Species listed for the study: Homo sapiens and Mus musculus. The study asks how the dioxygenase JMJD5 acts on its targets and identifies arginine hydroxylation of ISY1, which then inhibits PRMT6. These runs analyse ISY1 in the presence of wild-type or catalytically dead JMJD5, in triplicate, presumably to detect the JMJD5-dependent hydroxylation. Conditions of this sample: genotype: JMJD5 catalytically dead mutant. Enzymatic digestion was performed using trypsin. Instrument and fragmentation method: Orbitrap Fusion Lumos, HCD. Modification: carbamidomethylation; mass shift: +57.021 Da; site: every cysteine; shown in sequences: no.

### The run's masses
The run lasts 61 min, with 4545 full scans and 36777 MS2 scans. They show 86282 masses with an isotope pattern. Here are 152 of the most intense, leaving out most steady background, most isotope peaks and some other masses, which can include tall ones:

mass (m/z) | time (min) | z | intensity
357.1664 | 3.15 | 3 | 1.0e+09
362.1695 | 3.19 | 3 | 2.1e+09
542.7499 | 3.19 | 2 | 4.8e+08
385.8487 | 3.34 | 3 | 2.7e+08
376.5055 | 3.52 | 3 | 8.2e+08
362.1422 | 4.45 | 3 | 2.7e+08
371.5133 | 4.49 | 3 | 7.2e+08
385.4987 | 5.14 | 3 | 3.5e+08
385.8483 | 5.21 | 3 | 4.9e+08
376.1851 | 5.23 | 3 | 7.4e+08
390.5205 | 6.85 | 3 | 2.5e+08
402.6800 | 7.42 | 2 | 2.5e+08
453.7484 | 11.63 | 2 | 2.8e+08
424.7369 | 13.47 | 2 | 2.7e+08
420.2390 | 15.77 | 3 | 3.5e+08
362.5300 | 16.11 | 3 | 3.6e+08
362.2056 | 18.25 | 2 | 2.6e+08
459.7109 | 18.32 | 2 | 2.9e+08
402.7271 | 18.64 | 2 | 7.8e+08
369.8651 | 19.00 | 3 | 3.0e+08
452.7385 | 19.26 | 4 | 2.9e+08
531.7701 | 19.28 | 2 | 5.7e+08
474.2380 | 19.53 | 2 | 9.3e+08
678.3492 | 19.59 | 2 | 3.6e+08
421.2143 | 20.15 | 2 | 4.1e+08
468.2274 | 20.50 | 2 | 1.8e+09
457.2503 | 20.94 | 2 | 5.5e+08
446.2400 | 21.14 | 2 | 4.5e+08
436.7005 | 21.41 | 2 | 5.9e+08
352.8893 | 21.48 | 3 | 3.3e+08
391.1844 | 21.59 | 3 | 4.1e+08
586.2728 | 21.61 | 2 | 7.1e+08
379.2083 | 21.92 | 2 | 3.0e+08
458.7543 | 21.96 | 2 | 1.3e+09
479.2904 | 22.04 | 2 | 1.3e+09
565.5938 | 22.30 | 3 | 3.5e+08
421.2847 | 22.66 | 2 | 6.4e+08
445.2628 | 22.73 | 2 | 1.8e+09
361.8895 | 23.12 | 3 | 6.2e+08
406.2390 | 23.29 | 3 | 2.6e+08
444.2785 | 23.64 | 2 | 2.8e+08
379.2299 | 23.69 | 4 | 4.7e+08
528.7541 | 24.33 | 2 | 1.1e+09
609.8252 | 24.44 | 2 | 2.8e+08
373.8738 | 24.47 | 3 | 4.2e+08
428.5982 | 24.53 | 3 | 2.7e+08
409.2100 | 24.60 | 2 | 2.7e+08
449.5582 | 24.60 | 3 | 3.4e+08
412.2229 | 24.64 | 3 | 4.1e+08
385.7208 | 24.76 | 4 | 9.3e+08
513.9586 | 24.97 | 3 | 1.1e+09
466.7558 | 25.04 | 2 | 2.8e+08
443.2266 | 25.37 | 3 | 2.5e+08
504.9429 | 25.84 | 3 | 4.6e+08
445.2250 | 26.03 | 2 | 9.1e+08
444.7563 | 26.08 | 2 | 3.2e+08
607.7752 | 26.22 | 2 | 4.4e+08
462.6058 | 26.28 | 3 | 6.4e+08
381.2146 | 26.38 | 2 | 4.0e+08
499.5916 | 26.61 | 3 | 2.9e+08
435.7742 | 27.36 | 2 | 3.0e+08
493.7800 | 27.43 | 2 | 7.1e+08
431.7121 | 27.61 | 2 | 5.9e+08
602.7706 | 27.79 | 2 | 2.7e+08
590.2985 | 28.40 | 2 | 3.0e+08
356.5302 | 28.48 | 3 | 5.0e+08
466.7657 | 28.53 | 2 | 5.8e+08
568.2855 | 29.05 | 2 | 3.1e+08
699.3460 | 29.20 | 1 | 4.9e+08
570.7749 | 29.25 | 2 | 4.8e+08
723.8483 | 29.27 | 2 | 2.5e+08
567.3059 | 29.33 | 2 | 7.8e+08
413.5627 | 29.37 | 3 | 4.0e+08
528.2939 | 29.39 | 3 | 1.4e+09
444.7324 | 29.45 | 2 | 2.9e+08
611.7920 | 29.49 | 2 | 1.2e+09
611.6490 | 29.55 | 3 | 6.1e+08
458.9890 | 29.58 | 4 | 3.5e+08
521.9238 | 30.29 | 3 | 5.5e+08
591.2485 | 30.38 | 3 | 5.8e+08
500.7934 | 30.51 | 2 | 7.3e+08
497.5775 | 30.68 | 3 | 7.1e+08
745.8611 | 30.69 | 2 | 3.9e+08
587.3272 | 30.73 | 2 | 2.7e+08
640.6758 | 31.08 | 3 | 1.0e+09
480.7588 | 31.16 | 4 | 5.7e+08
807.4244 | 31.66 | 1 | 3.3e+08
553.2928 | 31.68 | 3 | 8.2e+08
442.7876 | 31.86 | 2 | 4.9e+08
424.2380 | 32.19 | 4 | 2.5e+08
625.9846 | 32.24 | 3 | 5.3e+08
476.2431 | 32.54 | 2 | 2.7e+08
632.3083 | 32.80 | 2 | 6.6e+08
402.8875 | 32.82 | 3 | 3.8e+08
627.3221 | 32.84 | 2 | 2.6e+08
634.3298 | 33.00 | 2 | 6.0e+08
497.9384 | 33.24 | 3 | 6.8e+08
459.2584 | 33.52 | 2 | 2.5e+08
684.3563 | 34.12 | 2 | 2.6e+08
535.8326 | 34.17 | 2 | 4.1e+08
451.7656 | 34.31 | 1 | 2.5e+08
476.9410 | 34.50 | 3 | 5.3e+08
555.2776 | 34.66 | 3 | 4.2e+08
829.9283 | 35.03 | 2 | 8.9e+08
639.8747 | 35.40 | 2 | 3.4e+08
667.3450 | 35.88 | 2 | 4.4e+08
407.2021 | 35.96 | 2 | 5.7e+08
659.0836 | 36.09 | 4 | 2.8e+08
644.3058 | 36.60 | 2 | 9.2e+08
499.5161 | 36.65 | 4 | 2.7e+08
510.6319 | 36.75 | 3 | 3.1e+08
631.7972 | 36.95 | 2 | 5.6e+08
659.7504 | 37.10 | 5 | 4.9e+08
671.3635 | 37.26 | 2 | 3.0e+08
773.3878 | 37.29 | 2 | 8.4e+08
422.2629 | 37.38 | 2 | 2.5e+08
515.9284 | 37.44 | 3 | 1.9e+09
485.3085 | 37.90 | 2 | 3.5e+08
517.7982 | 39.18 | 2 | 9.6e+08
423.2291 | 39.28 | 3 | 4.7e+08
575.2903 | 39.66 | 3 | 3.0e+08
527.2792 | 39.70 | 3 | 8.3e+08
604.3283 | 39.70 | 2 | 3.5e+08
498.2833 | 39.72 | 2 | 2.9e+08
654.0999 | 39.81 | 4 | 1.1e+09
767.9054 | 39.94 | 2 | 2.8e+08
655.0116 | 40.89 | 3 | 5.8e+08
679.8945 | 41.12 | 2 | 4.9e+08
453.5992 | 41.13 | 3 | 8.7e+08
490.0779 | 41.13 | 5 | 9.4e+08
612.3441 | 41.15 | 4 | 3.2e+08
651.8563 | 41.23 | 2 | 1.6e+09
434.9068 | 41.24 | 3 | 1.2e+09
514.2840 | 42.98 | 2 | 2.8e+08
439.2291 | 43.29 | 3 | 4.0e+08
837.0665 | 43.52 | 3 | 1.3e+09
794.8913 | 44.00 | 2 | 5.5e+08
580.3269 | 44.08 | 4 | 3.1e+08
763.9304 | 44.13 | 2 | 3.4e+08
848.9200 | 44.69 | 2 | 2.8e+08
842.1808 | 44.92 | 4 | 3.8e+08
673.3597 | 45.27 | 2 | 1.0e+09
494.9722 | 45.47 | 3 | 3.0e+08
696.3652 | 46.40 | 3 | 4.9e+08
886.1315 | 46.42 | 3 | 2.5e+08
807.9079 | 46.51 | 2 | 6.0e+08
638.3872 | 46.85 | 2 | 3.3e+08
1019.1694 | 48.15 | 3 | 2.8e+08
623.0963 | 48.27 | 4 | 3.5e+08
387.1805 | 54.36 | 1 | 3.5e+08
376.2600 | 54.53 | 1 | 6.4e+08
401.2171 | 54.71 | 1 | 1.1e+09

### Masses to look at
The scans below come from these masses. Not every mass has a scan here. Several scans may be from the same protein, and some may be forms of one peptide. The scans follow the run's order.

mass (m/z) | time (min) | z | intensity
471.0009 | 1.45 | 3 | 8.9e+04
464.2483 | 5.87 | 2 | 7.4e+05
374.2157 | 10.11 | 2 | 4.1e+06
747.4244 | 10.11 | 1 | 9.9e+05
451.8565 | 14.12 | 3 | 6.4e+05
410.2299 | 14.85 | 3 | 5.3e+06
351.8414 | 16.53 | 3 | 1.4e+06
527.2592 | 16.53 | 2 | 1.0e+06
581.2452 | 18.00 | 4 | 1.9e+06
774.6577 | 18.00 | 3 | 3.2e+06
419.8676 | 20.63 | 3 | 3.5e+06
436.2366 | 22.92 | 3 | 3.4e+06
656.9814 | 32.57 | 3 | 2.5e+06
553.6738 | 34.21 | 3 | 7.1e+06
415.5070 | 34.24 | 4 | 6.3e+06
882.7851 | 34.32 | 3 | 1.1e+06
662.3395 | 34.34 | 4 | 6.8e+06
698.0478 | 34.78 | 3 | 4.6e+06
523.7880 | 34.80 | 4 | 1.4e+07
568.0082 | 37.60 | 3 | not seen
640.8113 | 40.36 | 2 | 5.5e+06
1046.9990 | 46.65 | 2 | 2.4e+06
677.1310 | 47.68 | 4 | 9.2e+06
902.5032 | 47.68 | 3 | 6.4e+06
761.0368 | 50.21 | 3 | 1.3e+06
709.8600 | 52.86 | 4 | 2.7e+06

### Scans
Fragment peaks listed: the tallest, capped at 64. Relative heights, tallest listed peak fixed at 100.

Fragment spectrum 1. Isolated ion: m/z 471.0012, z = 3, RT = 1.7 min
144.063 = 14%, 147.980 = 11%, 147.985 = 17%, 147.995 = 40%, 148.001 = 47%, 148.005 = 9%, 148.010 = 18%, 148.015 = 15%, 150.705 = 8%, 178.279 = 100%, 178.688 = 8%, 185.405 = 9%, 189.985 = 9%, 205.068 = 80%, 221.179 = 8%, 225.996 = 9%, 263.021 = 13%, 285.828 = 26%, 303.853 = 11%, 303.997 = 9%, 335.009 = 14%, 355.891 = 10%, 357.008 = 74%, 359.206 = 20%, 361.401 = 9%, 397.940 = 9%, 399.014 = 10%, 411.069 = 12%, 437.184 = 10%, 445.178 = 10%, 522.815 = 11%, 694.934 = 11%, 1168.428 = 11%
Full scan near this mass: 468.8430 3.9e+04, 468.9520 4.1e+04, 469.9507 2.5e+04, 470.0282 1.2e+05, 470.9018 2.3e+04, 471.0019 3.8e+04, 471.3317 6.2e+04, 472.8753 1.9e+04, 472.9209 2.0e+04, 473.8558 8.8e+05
Potential peptides: no confident match

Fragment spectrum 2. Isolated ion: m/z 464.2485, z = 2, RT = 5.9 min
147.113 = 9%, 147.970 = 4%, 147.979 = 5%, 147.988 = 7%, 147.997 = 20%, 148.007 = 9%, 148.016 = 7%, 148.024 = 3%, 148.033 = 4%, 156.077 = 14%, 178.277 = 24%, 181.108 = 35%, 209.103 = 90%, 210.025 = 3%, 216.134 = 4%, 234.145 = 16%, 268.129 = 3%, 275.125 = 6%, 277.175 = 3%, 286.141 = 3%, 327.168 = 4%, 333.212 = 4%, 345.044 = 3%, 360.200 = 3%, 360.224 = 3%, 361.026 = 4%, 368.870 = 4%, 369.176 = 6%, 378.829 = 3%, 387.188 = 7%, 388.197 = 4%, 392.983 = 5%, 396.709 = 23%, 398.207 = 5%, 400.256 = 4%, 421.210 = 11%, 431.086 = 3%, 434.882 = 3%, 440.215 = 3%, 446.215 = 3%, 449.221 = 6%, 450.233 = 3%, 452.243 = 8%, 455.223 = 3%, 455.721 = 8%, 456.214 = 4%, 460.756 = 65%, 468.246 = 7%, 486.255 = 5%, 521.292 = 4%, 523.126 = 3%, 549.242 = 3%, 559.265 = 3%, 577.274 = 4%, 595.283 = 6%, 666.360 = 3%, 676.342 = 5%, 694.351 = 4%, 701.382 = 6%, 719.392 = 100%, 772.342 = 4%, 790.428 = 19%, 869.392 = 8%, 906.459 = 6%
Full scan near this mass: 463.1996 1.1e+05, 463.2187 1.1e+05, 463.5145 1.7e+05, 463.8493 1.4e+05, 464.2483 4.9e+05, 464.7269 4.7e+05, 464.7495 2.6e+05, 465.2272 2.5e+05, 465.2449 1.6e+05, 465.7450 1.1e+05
Potential peptides:
1. HAPTSTVSK, 0.99
Explained peaks: 147.11 y1 +K | 234.15 y2 +S | 333.21 y3 +V | 521.29 y5 +ST | 719.39 y7 +PT | 360.20 y7^2 | 790.43 y8 +A | 209.10 b2 +HA | 595.28 b6 | 694.35 b7 +V | 216.13 y2-H2O | 701.38 y7-H2O | 577.27 b6-H2O | 676.34 b7-H2O | 181.11 a2 | 666.36 a7 | 268.13 int(PTS-H2O) | 286.14 int(PTS) | 387.19 int(PTST) | 486.26 int(PTSTV)

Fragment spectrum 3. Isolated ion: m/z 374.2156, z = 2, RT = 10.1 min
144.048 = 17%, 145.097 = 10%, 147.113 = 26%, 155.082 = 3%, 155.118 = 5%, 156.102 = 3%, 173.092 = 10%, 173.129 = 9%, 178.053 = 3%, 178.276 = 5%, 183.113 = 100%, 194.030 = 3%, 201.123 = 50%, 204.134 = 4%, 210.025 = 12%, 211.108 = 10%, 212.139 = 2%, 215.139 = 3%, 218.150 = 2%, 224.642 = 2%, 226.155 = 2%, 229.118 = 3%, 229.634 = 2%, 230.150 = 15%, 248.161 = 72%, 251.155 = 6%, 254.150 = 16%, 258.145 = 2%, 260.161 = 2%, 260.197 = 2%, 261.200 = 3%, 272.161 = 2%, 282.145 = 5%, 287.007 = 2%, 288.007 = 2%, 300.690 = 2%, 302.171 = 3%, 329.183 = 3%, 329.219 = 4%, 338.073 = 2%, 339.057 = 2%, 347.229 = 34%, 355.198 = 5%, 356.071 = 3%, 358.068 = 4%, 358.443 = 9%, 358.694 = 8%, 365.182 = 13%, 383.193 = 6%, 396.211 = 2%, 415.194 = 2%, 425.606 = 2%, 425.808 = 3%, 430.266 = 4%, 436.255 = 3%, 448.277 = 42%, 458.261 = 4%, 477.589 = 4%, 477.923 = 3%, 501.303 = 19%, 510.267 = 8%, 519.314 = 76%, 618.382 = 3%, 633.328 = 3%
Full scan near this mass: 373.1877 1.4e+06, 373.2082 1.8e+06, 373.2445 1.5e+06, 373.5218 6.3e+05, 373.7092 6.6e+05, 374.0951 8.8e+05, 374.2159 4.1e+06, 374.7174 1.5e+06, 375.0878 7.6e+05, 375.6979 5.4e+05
Potential peptides:
1. EVATVTK, 0.99
Explained peaks: 147.11 y1 +K | 248.16 y2 +T | 347.23 y3 +V | 448.28 y4 +T | 224.64 y4^2 | 519.31 y5 +A | 260.16 y5^2 | 618.38 y6 +V | 229.12 b2 +EV | 230.15 y2-H2O | 329.22 y3-H2O | 430.27 y4-H2O | 501.30 y5-H2O | 251.16 y5-H2O^2 | 300.69 y6-H2O^2 | 211.11 b2-H2O | 282.15 b3-H2O | 383.19 b4-H2O | 201.12 a2 | 272.16 a3 | 145.10 int(AT-CO) | 155.08 int(AT-H2O) | 173.09 int(AT) | 302.17 int(TVT)

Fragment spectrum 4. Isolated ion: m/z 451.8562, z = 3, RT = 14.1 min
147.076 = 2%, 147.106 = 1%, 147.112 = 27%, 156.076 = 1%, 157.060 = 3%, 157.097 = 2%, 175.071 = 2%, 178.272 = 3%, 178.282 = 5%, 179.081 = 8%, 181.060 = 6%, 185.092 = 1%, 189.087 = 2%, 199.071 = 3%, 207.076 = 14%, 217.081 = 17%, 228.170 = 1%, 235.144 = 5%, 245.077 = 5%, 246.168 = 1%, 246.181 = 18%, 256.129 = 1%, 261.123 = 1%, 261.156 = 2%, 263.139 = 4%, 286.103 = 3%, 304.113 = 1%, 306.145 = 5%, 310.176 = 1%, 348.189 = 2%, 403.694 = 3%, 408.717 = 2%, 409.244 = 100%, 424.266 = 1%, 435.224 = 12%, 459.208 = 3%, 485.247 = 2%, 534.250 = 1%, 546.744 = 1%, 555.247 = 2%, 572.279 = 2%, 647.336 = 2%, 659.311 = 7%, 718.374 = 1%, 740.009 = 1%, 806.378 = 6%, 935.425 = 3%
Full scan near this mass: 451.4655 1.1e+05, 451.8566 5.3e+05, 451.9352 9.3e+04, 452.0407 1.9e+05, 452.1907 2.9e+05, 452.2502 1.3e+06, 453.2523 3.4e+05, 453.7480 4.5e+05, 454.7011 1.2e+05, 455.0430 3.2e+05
Potential peptides:
1. DESSEFSSHSNK, 0.99
Explained peaks: 147.11 y1 +K | 261.16 y2 +N | 348.19 y3 +S | 485.25 y4 +H | 572.28 y5 +S | 659.31 y6 +S | 806.38 y7 +F | 403.69 y7^2 | 935.43 y8 +E | 555.25 y10^2 +SS | 245.08 b2 +DE | 459.21 y8-H2O^2 | 217.08 a2 | 304.11 a3
Probably mixed in: SPALSDANK, charge 2, m/z 451.73; its peaks: 185.09 b2 | 256.13 b3 | 534.25 y5 | 647.34 y6 | 718.37 y7

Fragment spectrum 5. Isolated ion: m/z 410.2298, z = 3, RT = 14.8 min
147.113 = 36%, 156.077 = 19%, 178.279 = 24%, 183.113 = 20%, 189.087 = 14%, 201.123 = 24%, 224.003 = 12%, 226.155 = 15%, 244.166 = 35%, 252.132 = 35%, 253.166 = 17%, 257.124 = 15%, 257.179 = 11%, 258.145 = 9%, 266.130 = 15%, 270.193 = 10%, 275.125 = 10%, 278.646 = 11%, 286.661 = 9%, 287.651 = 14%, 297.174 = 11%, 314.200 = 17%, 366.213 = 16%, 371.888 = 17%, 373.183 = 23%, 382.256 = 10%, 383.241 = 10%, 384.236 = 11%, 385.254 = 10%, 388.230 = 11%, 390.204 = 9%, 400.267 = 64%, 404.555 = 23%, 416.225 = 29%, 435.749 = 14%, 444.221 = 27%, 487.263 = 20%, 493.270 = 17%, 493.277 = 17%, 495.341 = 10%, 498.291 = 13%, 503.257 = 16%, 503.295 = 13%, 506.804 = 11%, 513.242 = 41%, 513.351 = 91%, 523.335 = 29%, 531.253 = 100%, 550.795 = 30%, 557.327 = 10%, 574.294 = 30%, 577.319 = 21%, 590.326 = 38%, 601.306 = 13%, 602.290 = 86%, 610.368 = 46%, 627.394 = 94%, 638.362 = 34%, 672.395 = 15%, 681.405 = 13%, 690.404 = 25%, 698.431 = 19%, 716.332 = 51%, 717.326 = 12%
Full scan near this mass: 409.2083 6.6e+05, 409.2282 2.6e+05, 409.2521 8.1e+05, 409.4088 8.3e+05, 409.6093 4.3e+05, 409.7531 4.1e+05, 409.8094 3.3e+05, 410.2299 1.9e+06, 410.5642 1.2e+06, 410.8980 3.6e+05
Potential peptides:
1. DTRASANLRPK, 0.99
Explained peaks: 147.11 y1 +K | 244.17 y2 +P | 400.27 y3 +R | 513.35 y4 +L | 257.18 y4^2 | 627.39 y5 +N | 314.20 y5^2 | 698.43 y6 +A | 506.80 y9^2 +RAS | 557.33 y10^2 +T | 371.89 y10^3 | 373.18 b3 +DTR | 444.22 b4 +A | 531.25 b5 +S | 266.13 b5^2 | 602.29 b6 +A | 716.33 b7 +N | 226.16 y2-H2O | 382.26 y3-H2O | 383.24 y3-NH3 | 495.34 y4-H2O | 610.37 y5-NH3 | 681.41 y6-NH3 | 498.29 y9-NH3^2 | 513.24 b5-H2O | 257.12 b5-H2O^2 | 189.09 a2 | 416.23 a4 | 503.26 a5 | 574.29 a6 | 404.56 prec-NH3^3 | 270.19 int(LR) | 384.24 int(NLR)

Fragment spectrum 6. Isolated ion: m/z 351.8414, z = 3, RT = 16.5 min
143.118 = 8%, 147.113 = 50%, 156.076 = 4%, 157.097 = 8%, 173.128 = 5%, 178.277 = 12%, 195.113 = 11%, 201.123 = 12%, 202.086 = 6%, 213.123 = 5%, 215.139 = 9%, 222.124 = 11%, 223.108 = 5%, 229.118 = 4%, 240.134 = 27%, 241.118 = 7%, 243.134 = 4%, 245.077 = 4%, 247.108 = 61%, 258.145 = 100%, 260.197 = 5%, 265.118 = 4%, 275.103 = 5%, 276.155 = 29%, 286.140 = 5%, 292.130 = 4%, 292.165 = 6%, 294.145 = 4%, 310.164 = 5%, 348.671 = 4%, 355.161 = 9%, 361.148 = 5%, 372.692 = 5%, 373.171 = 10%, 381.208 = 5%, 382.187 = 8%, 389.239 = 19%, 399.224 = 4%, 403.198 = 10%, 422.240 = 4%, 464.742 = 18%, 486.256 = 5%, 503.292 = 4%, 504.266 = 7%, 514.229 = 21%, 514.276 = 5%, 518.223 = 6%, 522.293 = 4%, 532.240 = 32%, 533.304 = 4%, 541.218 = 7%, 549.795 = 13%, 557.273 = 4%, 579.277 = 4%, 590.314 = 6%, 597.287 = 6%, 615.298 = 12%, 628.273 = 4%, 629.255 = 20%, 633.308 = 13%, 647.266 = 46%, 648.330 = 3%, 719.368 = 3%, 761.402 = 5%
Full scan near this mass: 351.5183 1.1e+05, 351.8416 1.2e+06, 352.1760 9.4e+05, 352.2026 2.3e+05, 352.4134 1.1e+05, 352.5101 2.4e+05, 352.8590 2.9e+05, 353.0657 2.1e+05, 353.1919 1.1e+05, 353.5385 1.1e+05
Potential peptides:
1. EYKEDLEK, 0.99
Explained peaks: 147.11 y1 +K | 276.16 y2 +E | 389.24 y3 +L | 504.27 y4 +D | 633.31 y5 +E | 761.40 y6 +K | 381.21 y6^2 | 258.15 y2-H2O | 486.26 y4-H2O | 615.30 y5-H2O | 372.69 y6-NH3^2 | 275.10 b2-H2O | 403.20 b3-H2O | 532.24 b4-H2O | 647.27 b5-H2O | 265.12 a2 | 201.12 int(DL-CO) | 215.14 int(LE-CO) | 229.12 int(DL) | 243.13 int(LE) | 245.08 int(ED) | 292.17 int(YK) | 355.16 int(KED-H2O) | 373.17 int(KED)

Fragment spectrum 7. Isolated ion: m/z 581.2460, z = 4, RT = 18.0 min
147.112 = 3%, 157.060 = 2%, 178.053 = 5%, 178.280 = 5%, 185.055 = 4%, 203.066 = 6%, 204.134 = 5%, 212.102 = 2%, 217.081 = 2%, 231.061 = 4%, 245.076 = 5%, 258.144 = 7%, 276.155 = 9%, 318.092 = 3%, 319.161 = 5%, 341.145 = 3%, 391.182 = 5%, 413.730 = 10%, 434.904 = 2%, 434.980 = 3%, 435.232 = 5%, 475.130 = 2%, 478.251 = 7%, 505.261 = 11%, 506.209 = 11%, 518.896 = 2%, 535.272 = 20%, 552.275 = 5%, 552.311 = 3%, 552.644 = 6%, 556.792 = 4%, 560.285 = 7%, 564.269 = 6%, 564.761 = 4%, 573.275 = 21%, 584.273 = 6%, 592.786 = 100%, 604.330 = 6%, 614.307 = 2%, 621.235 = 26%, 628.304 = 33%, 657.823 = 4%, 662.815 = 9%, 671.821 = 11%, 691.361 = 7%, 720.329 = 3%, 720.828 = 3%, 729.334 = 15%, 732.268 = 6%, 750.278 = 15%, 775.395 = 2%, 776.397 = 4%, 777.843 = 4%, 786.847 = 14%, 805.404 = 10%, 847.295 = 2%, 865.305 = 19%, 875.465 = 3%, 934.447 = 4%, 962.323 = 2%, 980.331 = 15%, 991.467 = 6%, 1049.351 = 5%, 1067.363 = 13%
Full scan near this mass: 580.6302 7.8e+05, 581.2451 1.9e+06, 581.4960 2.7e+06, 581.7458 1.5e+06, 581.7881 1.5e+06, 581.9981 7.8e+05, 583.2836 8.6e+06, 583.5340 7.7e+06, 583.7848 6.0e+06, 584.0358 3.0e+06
Potential peptides:
1. GRLVREDENDASDDEDDDEK, 0.99
Explained peaks: 147.11 y1 +K | 276.16 y2 +E | 391.18 y3 +D | 506.21 y4 +D | 621.24 y5 +D | 750.28 y6 +E | 865.31 y7 +D | 980.33 y8 +D | 1067.36 y9 +S | 413.73 b7^2 | 478.25 b8^2 +E | 535.27 b9^2 +N | 592.79 b10^2 +D | 628.30 b11^2 +A | 671.82 b12^2 +S | 729.33 b13^2 +D | 786.85 b14^2 +D | 258.14 y2-H2O | 732.27 y6-H2O | 847.30 y7-H2O | 962.32 y8-H2O | 1049.35 y9-H2O | 584.27 b10-NH3^2 | 662.82 b12-H2O^2 | 720.33 b13-H2O^2 | 777.84 b14-H2O^2 | 185.06 int(SD-H2O) | 203.07 int(SD) | 217.08 int(ED-CO) | 231.06 int(DD) | 245.08 int(ED) | 318.09 int(SDD) | 475.13 int(DDED) | 720.83 b13-H2O^2 iso1

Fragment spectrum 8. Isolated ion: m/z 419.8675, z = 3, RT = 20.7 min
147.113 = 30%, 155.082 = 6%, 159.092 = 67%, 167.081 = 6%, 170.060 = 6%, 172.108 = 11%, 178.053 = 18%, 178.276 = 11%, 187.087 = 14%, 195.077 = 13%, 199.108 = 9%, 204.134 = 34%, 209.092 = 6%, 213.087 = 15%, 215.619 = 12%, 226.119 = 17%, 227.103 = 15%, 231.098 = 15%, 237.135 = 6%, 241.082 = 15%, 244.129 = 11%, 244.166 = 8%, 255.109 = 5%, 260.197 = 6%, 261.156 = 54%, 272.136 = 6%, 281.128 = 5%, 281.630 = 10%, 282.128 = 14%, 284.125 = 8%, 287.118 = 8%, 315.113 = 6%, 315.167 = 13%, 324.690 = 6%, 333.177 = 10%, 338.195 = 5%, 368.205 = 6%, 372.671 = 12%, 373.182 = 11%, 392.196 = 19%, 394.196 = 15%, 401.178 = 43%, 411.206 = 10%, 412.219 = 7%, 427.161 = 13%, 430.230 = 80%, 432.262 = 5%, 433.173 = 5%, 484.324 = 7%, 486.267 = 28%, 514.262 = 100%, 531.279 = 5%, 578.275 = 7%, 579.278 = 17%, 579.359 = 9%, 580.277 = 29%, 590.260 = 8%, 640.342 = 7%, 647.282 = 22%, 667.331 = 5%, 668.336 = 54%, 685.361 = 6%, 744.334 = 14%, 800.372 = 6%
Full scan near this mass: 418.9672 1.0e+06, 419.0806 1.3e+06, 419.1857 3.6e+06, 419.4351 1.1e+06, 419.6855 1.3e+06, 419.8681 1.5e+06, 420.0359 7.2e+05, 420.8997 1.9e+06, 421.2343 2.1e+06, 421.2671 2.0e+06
Potential peptides:
1. DRELPGCPEGK, 0.99
Explained peaks: 147.11 y1 +K | 204.13 y2 +G | 333.18 y3 +E | 430.23 y4 +P | 215.62 y4^2 | 590.26 y5 +C | 647.28 y6 +G | 744.33 y7 +P | 372.67 y7^2 | 272.14 b2 +DR | 401.18 b3 +E | 514.26 b4 +L | 668.34 b6 +PG | 315.17 y3-H2O | 412.22 y4-H2O | 287.12 y5-NH3^2 | 255.11 b2-NH3 | 373.18 a3 | 486.27 a4 | 640.34 a6 | 155.08 int(PG) | 199.11 int(PE-CO) | 209.09 int(PE-H2O) | 227.10 int(PE) | 284.13 int(PEG) | 315.11 int(PGC)

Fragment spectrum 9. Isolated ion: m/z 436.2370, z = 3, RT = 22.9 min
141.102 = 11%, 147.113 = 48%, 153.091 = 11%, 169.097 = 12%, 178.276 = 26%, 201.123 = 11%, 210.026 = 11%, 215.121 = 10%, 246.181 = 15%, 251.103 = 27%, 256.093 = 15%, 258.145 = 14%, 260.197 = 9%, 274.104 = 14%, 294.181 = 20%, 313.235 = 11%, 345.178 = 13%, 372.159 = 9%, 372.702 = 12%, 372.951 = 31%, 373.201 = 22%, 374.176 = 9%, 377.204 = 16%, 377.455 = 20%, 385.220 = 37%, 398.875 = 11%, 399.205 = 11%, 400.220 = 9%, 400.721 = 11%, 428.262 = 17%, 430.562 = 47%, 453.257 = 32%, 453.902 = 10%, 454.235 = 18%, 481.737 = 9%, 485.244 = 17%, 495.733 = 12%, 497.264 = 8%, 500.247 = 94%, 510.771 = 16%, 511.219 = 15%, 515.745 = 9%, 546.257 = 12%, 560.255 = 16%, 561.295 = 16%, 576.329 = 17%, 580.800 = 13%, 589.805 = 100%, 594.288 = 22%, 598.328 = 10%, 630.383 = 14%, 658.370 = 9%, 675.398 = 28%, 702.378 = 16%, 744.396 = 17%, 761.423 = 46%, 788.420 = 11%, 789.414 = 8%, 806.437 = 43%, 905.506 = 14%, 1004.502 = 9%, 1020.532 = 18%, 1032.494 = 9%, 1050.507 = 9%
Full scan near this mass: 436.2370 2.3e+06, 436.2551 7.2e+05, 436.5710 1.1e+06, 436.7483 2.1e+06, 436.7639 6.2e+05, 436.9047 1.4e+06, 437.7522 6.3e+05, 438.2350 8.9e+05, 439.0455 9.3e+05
Potential peptides:
1. KGTDVMVRCLK, 0.99
Explained peaks: 147.11 y1 +K | 260.20 y2 +L | 576.33 y4 +RC | 675.40 y5 +V | 806.44 y6 +M | 905.51 y7 +V | 453.26 y7^2 | 1020.53 y8 +D | 510.77 y8^2 | 561.30 y9^2 +T | 589.81 y10^2 +G | 580.80 b10^2 | 658.37 y5-NH3 | 789.41 y6-NH3 | 169.10 b2-NH3 | 515.75 b9-NH3^2 | 430.56 prec-NH3^3 | 256.09 int(GTD-H2O) | 274.10 int(GTD)

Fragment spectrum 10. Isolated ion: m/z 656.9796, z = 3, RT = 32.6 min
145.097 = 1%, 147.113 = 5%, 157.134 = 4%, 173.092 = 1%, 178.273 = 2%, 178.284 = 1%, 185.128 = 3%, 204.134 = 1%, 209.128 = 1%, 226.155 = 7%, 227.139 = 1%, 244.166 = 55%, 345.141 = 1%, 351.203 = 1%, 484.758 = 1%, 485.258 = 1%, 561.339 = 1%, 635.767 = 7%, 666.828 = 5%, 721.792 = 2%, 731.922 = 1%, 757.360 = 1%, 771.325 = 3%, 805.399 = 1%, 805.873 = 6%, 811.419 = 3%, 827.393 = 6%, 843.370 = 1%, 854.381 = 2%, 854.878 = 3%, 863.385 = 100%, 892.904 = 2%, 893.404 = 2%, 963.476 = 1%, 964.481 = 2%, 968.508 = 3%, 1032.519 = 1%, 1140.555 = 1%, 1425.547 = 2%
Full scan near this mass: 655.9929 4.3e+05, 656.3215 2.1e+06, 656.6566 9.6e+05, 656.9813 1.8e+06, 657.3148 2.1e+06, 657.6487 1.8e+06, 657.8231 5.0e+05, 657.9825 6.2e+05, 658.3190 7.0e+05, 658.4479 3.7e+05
Potential peptides:
1. ALVGDFMNRRGDYDDPK, 0.90
Explained peaks: 147.11 y1 +K | 244.17 y2 +P | 843.37 y14^2 | 892.90 y15^2 +V | 185.13 b2 +AL | 666.83 b12^2 | 805.87 b14^2 +YD | 863.39 b15^2 +D | 226.16 y2-H2O | 227.14 y2-NH3 | 854.38 b15-H2O^2 | 854.88 b15-NH3^2 | 157.13 a2 | 485.26 int(RRGD) | 893.40 y15^2 iso1

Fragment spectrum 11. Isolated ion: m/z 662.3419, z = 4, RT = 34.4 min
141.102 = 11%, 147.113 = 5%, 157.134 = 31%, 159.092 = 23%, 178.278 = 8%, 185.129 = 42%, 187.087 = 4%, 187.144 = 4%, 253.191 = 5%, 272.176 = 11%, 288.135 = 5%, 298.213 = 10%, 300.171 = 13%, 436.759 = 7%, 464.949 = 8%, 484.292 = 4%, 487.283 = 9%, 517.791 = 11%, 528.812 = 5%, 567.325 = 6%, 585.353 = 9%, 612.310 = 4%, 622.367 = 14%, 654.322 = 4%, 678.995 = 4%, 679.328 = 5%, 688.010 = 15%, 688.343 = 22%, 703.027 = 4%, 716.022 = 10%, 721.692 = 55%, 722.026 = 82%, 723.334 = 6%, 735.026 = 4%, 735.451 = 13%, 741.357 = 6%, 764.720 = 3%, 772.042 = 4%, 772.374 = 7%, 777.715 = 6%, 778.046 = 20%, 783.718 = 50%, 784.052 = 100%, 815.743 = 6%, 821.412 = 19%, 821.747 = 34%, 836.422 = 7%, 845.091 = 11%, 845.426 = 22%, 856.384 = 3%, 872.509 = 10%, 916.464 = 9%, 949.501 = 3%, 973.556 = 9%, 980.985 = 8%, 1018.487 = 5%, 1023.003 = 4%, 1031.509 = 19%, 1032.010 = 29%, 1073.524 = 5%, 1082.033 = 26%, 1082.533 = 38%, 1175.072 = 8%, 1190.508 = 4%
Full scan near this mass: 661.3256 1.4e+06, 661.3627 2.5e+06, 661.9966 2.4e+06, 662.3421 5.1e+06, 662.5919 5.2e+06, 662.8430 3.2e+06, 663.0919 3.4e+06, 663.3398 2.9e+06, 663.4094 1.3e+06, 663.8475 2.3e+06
Potential peptides:
1. IAIWTTECENREAVTHIGRVYK, 0.99
Explained peaks: 147.11 y1 +K | 622.37 y5 | 735.45 y6 +I | 872.51 y7 +H | 436.76 y7^2 | 973.56 y8 +T | 487.28 y8^2 | 916.46 y15^2 | 980.99 y16^2 +E | 654.32 y16^3 | 1031.51 y17^2 +T | 688.01 y17^3 | 1082.03 y18^2 +T | 721.69 y18^3 | 1175.07 y19^2 +W | 783.72 y19^3 | 821.41 y20^3 +I | 845.09 y21^3 +A | 185.13 b2 +IA | 298.21 b3 +I | 484.29 b4 +W | 1023.00 y17-NH3^2 | 1073.52 y18-NH3^2 | 567.33 b5-H2O | 157.13 a2 | 272.18 int(IW-CO) | 288.14 int(WT) | 300.17 int(IW) | 159.09 imm. W | 688.34 y17^3 iso1 | 722.03 y18^3 iso1 | 784.05 y19^3 iso1 | 821.75 y20^3 iso1 | 845.43 y21^3 iso1 | 1032.01 y17^2 iso1 | 1082.53 y18^2 iso1

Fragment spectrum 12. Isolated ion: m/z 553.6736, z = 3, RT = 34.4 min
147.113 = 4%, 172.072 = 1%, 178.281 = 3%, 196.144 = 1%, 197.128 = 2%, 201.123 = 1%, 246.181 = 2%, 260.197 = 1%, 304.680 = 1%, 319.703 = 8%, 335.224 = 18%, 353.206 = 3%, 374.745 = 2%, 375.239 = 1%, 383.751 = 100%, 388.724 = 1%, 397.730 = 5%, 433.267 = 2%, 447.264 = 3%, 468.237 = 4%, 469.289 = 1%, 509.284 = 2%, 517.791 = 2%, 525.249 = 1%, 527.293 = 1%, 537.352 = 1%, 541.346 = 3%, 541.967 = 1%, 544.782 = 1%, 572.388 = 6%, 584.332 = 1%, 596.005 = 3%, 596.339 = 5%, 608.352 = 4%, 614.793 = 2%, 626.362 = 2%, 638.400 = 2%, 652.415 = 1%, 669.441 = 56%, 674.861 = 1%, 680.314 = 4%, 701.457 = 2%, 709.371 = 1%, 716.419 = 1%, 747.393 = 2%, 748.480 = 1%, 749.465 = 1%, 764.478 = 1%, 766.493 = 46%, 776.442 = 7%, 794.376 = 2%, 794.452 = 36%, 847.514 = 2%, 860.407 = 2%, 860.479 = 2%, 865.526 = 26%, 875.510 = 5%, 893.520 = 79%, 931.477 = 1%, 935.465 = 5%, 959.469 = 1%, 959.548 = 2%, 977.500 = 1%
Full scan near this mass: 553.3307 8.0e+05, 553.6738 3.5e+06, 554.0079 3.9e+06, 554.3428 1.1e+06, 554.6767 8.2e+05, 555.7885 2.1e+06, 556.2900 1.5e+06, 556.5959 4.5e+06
Potential peptides:
1. EQLRVPAVPPGVRIK, 0.99
Explained peaks: 147.11 y1 +K | 260.20 y2 +I | 572.39 y5 +GVR | 669.44 y6 +P | 335.22 y6^2 | 766.49 y7 +P | 383.75 y7^2 | 701.46 y13^2 | 527.29 b4 | 626.36 b5 +V | 794.45 b7 +PA | 397.73 b7^2 | 893.52 b8 +V | 447.26 b8^2 | 652.42 y6-NH3 | 749.47 y7-NH3 | 375.24 y7-NH3^2 | 509.28 b4-H2O | 608.35 b5-H2O | 304.68 b5-H2O^2 | 353.21 b6-H2O^2 | 776.44 b7-H2O | 388.72 b7-H2O^2 | 875.51 b8-H2O | 865.53 a8 | 197.13 int(VP)
Probably mixed in: RLWQYLVK, charge 2, m/z 553.33; its peaks: 246.18 y2 | 584.33 b4 | 747.39 b5 | 860.48 b6 | 959.55 b7

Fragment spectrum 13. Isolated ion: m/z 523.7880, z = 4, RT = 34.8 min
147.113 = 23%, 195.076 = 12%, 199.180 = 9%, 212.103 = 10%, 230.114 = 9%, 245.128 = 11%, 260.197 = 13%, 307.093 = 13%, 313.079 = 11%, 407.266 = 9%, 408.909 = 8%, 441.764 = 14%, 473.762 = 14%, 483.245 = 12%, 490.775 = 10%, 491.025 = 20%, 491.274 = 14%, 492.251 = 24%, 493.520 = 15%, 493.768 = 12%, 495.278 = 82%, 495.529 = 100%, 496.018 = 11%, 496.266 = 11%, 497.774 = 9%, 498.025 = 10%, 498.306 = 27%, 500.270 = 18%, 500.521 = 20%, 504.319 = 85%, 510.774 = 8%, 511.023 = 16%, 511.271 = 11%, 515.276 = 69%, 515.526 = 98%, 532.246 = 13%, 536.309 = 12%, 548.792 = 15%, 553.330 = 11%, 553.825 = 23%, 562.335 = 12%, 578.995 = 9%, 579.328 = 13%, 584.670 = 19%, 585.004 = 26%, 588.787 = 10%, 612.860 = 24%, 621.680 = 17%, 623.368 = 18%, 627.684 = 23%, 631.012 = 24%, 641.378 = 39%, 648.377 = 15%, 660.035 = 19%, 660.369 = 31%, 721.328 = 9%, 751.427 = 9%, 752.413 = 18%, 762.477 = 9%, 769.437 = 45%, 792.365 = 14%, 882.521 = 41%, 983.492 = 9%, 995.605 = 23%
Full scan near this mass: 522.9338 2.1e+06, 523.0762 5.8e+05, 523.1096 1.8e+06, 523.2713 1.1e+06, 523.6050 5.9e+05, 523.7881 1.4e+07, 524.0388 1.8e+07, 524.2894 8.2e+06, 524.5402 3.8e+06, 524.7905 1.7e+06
Potential peptides:
1. NPEQRATATQLLQHPFIK, 0.99
Explained peaks: 147.11 y1 +K | 260.20 y2 +I | 407.27 y3 +F | 504.32 y4 +P | 641.38 y5 +H | 769.44 y6 +Q | 882.52 y7 +L | 441.76 y7^2 | 995.61 y8 +L | 498.31 y8^2 | 562.34 y9^2 +Q | 612.86 y10^2 +T | 408.91 y10^3 | 648.38 y11^2 +A | 584.67 y15^3 | 627.68 y16^3 +E | 660.04 y17^3 +P | 495.28 y17^4 | 212.10 b2 +NP | 752.41 y6-NH3 | 553.83 y9-NH3^2 | 195.08 b2-NH3 | 495.53 y17^4 iso1 | 585.00 y15^3 iso1 | 660.37 y17^3 iso1

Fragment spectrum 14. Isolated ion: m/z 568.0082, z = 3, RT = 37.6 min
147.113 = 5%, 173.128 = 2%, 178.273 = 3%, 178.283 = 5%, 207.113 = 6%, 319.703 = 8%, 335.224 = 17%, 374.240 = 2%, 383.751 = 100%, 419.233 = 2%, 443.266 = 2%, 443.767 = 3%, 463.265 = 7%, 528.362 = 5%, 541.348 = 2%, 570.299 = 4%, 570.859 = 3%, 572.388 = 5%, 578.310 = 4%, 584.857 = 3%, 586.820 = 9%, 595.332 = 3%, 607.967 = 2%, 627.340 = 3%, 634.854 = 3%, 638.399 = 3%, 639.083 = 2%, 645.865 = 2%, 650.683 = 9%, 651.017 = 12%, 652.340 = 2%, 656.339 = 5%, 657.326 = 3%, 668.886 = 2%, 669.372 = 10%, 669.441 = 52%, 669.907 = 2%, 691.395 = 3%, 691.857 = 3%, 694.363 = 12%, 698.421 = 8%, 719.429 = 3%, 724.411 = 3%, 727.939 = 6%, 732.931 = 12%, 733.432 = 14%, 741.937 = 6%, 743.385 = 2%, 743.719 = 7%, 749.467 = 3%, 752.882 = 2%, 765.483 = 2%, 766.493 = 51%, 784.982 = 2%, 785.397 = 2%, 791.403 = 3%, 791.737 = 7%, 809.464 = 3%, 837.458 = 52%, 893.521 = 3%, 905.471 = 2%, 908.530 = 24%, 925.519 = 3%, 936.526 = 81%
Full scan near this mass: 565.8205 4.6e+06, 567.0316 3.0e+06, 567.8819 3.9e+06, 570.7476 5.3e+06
Against scan 12, this peptide measures about 43.00 Da heavier. The peaks in common include scan 12's y1, y5, y6, y6^2, y7 and y7^2. Shifted by that mass, divided by the ion's charge: scan 12's b4 to 570.30, b5 to 669.37, b7 to 837.46, b7^2 to 419.23, b8 to 936.53.
Potential peptides:
1. (carb)-EQLRVPAVPPGVRIK, 0.85
Explained peaks: 147.11 y1 +K | 572.39 y5 | 669.44 y6 +P | 335.22 y6^2 | 766.49 y7 +P | 383.75 y7^2 | 765.48 y14^2 | 570.30 b4 | 669.37 b5 +V | 837.46 b7 +PA | 419.23 b7^2 | 936.53 b8 +V | 749.47 y7-NH3 | 652.34 b5-NH3 | 634.85 b12-H2O^2 | 809.46 a7 | 908.53 a8

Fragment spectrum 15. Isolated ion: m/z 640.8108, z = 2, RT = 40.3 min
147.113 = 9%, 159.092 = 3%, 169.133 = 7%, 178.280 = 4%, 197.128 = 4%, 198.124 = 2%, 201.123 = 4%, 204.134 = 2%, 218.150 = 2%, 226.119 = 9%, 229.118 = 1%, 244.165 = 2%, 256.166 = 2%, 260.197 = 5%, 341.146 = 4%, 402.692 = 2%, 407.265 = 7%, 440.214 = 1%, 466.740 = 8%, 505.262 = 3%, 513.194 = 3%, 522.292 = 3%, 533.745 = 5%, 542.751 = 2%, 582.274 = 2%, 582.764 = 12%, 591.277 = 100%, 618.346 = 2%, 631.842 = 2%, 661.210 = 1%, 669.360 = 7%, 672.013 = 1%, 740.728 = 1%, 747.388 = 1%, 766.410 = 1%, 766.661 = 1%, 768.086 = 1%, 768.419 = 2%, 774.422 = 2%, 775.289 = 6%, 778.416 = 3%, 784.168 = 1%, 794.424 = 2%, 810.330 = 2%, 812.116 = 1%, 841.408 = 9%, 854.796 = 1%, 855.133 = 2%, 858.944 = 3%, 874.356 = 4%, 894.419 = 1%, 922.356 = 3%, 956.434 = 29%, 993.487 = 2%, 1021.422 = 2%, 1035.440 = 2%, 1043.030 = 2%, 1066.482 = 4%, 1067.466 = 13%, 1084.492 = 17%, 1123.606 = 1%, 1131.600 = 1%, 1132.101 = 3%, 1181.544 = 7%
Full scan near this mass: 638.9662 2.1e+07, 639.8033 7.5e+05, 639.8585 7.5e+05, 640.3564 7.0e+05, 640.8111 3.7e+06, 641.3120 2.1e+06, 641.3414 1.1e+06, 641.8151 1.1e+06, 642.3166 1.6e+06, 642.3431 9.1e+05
Potential peptides:
1. VPQDGDFDFLK, 0.99
Explained peaks: 147.11 y1 +K | 260.20 y2 +L | 407.27 y3 +F | 522.29 y4 +D | 669.36 y5 +F | 841.41 y7 +GD | 956.43 y8 +D | 1084.49 y9 +Q | 542.75 y9^2 | 1181.54 y10 +P | 591.28 y10^2 | 197.13 b2 +VP | 440.21 b4 +QD | 874.36 b8 | 1021.42 b9 +F | 505.26 y4-NH3 | 1066.48 y9-H2O | 1067.47 y9-NH3 | 533.75 y9-H2O^2 | 582.27 y10-H2O^2 | 582.76 y10-NH3^2 | 169.13 a2 | 198.12 int(PQ-CO) | 226.12 int(PQ) | 341.15 int(PQD) | 513.19 int(PQDGD)

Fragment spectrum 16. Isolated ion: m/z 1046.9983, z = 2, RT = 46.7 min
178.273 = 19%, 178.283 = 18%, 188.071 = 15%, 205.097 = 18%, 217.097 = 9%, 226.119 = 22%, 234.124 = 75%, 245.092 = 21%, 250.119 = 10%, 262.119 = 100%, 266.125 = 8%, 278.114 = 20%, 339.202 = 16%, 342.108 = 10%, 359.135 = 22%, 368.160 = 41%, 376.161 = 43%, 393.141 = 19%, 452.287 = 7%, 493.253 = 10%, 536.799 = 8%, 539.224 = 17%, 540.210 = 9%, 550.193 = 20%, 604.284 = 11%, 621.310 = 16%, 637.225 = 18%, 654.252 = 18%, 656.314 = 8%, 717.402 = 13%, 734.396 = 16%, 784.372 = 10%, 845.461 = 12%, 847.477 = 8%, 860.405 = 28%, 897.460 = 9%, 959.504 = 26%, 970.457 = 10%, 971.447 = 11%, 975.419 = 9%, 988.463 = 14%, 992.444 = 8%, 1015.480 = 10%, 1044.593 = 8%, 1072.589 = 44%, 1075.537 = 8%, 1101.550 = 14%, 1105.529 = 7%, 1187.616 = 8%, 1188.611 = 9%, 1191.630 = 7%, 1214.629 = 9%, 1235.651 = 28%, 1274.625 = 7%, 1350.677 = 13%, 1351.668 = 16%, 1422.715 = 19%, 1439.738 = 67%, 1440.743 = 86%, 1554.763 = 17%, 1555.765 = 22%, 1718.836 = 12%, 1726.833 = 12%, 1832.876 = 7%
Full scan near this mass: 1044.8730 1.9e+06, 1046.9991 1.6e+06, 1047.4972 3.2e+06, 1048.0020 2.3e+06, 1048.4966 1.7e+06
Potential peptides:
1. NFNYDPQLIQHQNLYW, 0.99
Explained peaks: 205.10 y1 +W | 368.16 y2 +Y | 860.41 y6 | 988.46 y7 +Q | 1101.55 y8 +I | 1214.63 y9 +L | 1439.74 y11 +PQ | 1554.76 y12 +D | 262.12 b2 +NF | 376.16 b3 +N | 539.22 b4 +Y | 654.25 b5 +D | 992.44 b8 +PQL | 1105.53 b9 +I | 1422.72 y11-NH3 | 245.09 b2-NH3 | 359.14 b3-NH3 | 637.23 b5-NH3 | 975.42 b8-NH3 | 234.12 a2 | 226.12 int(PQ) | 250.12 int(NY-CO) | 266.13 int(QH) | 278.11 int(NY) | 339.20 int(PQL) | 393.14 int(NYD) | 452.29 int(PQLI) | 493.25 int(HQNL) | 540.21 int(FNYD) | 717.40 int(PQLIQH) | 1440.74 y11 iso1 | 1555.77 y12 iso1

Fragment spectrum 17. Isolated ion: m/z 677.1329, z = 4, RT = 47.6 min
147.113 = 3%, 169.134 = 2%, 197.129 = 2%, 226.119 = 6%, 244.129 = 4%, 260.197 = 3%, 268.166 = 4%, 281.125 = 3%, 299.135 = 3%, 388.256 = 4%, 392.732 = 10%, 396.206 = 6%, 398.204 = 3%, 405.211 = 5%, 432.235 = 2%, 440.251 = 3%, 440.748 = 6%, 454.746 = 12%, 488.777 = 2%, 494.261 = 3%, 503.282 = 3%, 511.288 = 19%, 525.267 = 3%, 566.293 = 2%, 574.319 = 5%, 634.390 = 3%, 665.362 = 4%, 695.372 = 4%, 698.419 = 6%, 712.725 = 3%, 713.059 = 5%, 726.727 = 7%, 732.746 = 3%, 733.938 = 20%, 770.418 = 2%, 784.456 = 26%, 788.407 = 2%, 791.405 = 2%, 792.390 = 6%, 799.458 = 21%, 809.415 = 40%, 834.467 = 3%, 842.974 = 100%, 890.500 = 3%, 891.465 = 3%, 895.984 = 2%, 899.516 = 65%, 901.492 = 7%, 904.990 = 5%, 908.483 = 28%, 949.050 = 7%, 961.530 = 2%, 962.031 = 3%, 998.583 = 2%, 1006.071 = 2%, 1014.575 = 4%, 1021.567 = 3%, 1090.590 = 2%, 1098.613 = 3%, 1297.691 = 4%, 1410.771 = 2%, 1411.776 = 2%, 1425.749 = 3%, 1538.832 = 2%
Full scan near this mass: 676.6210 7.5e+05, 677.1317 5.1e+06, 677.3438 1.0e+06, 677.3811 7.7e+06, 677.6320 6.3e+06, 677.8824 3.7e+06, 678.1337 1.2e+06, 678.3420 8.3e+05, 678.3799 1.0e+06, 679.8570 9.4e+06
Potential peptides:
1. DKPVAPSNVLSMAQLRTLPLADQIK, 0.99
Explained peaks: 147.11 y1 +K | 260.20 y2 +I | 388.26 y3 +Q | 503.28 y4 +D | 574.32 y5 +A | 784.46 y7 +PL | 392.73 y7^2 | 998.58 y9 +TL | 634.39 y11^2 +LR | 698.42 y12^2 +Q | 733.94 y13^2 +A | 799.46 y14^2 +M | 842.97 y15^2 +S | 899.52 y16^2 +L | 949.05 y17^2 +V | 1006.07 y18^2 +N | 244.13 b2 +DK | 440.25 b4 +PV | 511.29 b5 +A | 695.37 b7 +PS | 809.42 b8 +N | 405.21 b8^2 | 908.48 b9 +V | 454.75 b9^2 | 1021.57 b10 +L | 904.99 b17^2 | 961.53 b18^2 +L | 834.47 y15-NH3^2 | 226.12 b2-H2O | 494.26 b5-NH3 | 791.41 b8-H2O | 792.39 b8-NH3 | 396.21 b8-H2O^2 | 891.47 b9-NH3 | 1090.59 b11-H2O | 895.98 b17-H2O^2 | 169.13 int(PV-CO) | 197.13 int(PV) | 268.17 int(PVA) | 281.13 int(PSN-H2O) | 299.14 int(PSN) | 398.20 int(PSNV) | 525.27 int(PLADQ) | 566.29 int(PVAPSN) | 962.03 b18^2 iso1

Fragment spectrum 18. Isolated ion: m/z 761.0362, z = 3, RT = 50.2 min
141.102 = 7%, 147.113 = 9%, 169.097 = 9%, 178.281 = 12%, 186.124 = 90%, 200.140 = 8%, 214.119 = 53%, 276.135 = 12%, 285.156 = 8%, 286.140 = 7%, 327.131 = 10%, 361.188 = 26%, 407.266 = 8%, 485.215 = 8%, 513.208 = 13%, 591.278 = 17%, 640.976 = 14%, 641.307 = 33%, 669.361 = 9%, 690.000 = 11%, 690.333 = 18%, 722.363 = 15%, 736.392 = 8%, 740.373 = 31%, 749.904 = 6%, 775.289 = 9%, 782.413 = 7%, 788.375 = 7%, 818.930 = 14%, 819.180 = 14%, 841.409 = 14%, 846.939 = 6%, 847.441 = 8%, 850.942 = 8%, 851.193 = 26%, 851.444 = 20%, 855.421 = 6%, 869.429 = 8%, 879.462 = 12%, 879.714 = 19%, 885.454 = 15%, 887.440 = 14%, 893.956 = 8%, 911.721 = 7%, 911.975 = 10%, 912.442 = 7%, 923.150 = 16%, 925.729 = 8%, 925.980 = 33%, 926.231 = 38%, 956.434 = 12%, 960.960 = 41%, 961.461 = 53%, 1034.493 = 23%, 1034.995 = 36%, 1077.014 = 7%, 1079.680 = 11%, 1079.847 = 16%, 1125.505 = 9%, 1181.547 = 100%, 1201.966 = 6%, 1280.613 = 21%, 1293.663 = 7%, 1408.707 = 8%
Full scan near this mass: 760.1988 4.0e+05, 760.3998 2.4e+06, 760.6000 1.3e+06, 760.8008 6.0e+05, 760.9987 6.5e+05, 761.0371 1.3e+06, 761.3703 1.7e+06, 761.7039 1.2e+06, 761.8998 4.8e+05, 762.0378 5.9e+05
Relative to scan 15, this peptide measures about 1000.48 Da heavier. The peaks in common include scan 15's y1, y3, y5, y7, y8, y10 and y10^2.
Potential peptides:
1. NVFPDNWKVPQDGDFDFLK, 0.99
Explained peaks: 147.11 y1 +K | 407.27 y3 +FL | 669.36 y5 +FD | 841.41 y7 +GD | 956.43 y8 +D | 1181.55 y10 +PQ | 591.28 y10^2 | 1280.61 y11 +V | 1408.71 y12 +K | 912.44 y15^2 +DNW | 960.96 y16^2 +P | 640.98 y16^3 | 1034.49 y17^2 +F | 690.00 y17^3 | 214.12 b2 +NV | 361.19 b3 +F | 186.12 a2 | 327.13 int(PDN) | 513.21 int(PDNW) | 641.31 int(PDNWK) | 740.37 int(PDNWKV) | 690.33 y17^3 iso1 | 961.46 y16^2 iso1 | 1035.00 y17^2 iso1

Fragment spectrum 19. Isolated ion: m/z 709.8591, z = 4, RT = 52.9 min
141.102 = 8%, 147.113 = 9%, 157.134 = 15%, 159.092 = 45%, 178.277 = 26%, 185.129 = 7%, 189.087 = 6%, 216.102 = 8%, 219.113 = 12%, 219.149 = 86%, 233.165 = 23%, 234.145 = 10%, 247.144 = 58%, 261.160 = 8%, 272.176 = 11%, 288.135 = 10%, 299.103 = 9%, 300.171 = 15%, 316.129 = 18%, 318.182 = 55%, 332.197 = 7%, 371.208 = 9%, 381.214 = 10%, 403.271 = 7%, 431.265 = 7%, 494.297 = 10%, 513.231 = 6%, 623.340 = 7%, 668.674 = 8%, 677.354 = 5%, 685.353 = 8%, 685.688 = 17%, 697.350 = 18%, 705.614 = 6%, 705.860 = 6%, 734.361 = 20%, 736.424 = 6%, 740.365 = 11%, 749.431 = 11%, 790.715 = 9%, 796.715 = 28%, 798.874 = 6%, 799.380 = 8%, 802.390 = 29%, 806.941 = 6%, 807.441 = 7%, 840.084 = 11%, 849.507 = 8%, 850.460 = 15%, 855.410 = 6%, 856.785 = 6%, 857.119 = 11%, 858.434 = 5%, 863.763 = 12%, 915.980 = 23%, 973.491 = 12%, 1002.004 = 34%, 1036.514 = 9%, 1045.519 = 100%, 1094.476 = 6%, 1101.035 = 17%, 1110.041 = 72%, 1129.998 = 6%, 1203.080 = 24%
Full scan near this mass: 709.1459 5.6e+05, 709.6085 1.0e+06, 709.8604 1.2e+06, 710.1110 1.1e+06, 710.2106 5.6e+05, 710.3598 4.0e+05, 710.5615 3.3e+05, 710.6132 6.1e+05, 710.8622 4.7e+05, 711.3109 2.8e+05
Potential peptides:
1. VFALWESGDMSDQHRQVLLEIFSK as its M+1 isotope, 0.99
Explained peaks: 147.11 y1 +K | 234.15 y2 +S | 381.21 y3 +F | 494.30 y4 +I | 623.34 y5 +E | 736.42 y6 +L | 849.51 y7 +L | 749.43 y12^2 | 806.94 y13^2 +D | 850.46 y14^2 +S | 915.98 y15^2 +M | 973.49 y16^2 +D | 1002.00 y17^2 +G | 1045.52 y18^2 +S | 697.35 y18^3 | 1110.04 y19^2 +E | 740.37 y19^3 | 1203.08 y20^2 +W | 802.39 y20^3 | 840.08 y21^3 +L | 863.76 y22^3 +A | 247.14 b2 +VF | 318.18 b3 +A | 431.27 b4 +L | 1036.51 y18-H2O^2 | 1101.04 y19-H2O^2 | 300.17 b3-H2O | 219.15 a2 | 403.27 a4 | 157.13 int(AL-CO) | 185.13 int(AL) | 219.11 int(FA) | 233.17 int(IF-CO) | 261.16 int(IF) | 288.14 int(WE-CO) | 316.13 int(WE) | 332.20 int(FAL) | 371.21 int(ALW) | 159.09 imm. W | 807.44 y13^2 iso1

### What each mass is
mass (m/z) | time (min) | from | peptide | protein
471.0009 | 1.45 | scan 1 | unknown | -
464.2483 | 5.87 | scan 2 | HAPTSTVSK | HIPK2
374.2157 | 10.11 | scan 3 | EVATVTK | POLR3E
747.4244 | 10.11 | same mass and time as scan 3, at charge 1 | EVATVTK | POLR3E
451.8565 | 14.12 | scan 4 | DESSEFSSHSNK | PAXBP1
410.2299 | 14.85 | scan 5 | DTRASANLRPK | GTF3C1
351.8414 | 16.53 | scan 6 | EYKEDLEK | PAXBP1
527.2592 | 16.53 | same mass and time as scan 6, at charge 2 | EYKEDLEK | PAXBP1
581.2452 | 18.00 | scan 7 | GRLVREDENDASDDEDDDEK | PAXBP1
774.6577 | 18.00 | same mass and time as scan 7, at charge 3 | GRLVREDENDASDDEDDDEK | PAXBP1
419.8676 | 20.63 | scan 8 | DRELPGCPEGK | SMOC1
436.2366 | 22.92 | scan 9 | KGTDVMVRCLK | GTF3C1
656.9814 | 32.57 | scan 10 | ALVGDFMNRRGDYDDPK | GTF3C1
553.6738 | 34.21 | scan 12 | EQLRVPAVPPGVRIK | POLR3E
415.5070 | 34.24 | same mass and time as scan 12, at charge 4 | EQLRVPAVPPGVRIK | POLR3E
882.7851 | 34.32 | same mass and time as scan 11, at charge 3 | IAIWTTECENREAVTHIGRVYK | EIF4E
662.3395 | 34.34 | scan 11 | IAIWTTECENREAVTHIGRVYK | EIF4E
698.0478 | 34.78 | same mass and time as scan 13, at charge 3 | NPEQRATATQLLQHPFIK | STK3
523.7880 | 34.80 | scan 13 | NPEQRATATQLLQHPFIK | STK3
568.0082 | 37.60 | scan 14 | (carb)-EQLRVPAVPPGVRIK | POLR3E
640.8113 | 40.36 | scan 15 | VPQDGDFDFLK | STK3
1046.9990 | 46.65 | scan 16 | NFNYDPQLIQHQNLYW | ZNF566
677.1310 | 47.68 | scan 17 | DKPVAPSNVLSMAQLRTLPLADQIK | POLR3E
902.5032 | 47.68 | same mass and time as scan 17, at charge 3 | DKPVAPSNVLSMAQLRTLPLADQIK | POLR3E
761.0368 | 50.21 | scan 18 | NVFPDNWKVPQDGDFDFLK | STK3
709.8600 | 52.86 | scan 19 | VFALWESGDMSDQHRQVLLEIFSK as its M+1 isotope | POLR3E

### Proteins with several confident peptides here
- Scans 3, 12, 14, 17 and 19: 4 peptides of DNA-directed RNA polymerase III subunit RPC5 (POLR3E, Q9NVU0). These scans cover residues 259-283, 370-376, 484-498 and 636-659 of its 708 residues.
- Scans 4, 6 and 7: 3 peptides of PAX3- and PAX7-binding protein 1 (PAXBP1, Q9Y5B6). These scans cover residues 138-145, 251-270 and 493-504 of its 917 residues.
- Scans 5, 9 and 10: 3 peptides of General transcription factor 3C polypeptide 1 (GTF3C1, Q12789). These scans cover residues 324-334, 497-507 and 1345-1361 of its 2109 residues.
- Scans 13, 15 and 18: 3 peptides of Serine/threonine-protein kinase 3 (STK3, Q13188). These scans cover residues 262-279 and 423-441 of its 491 residues.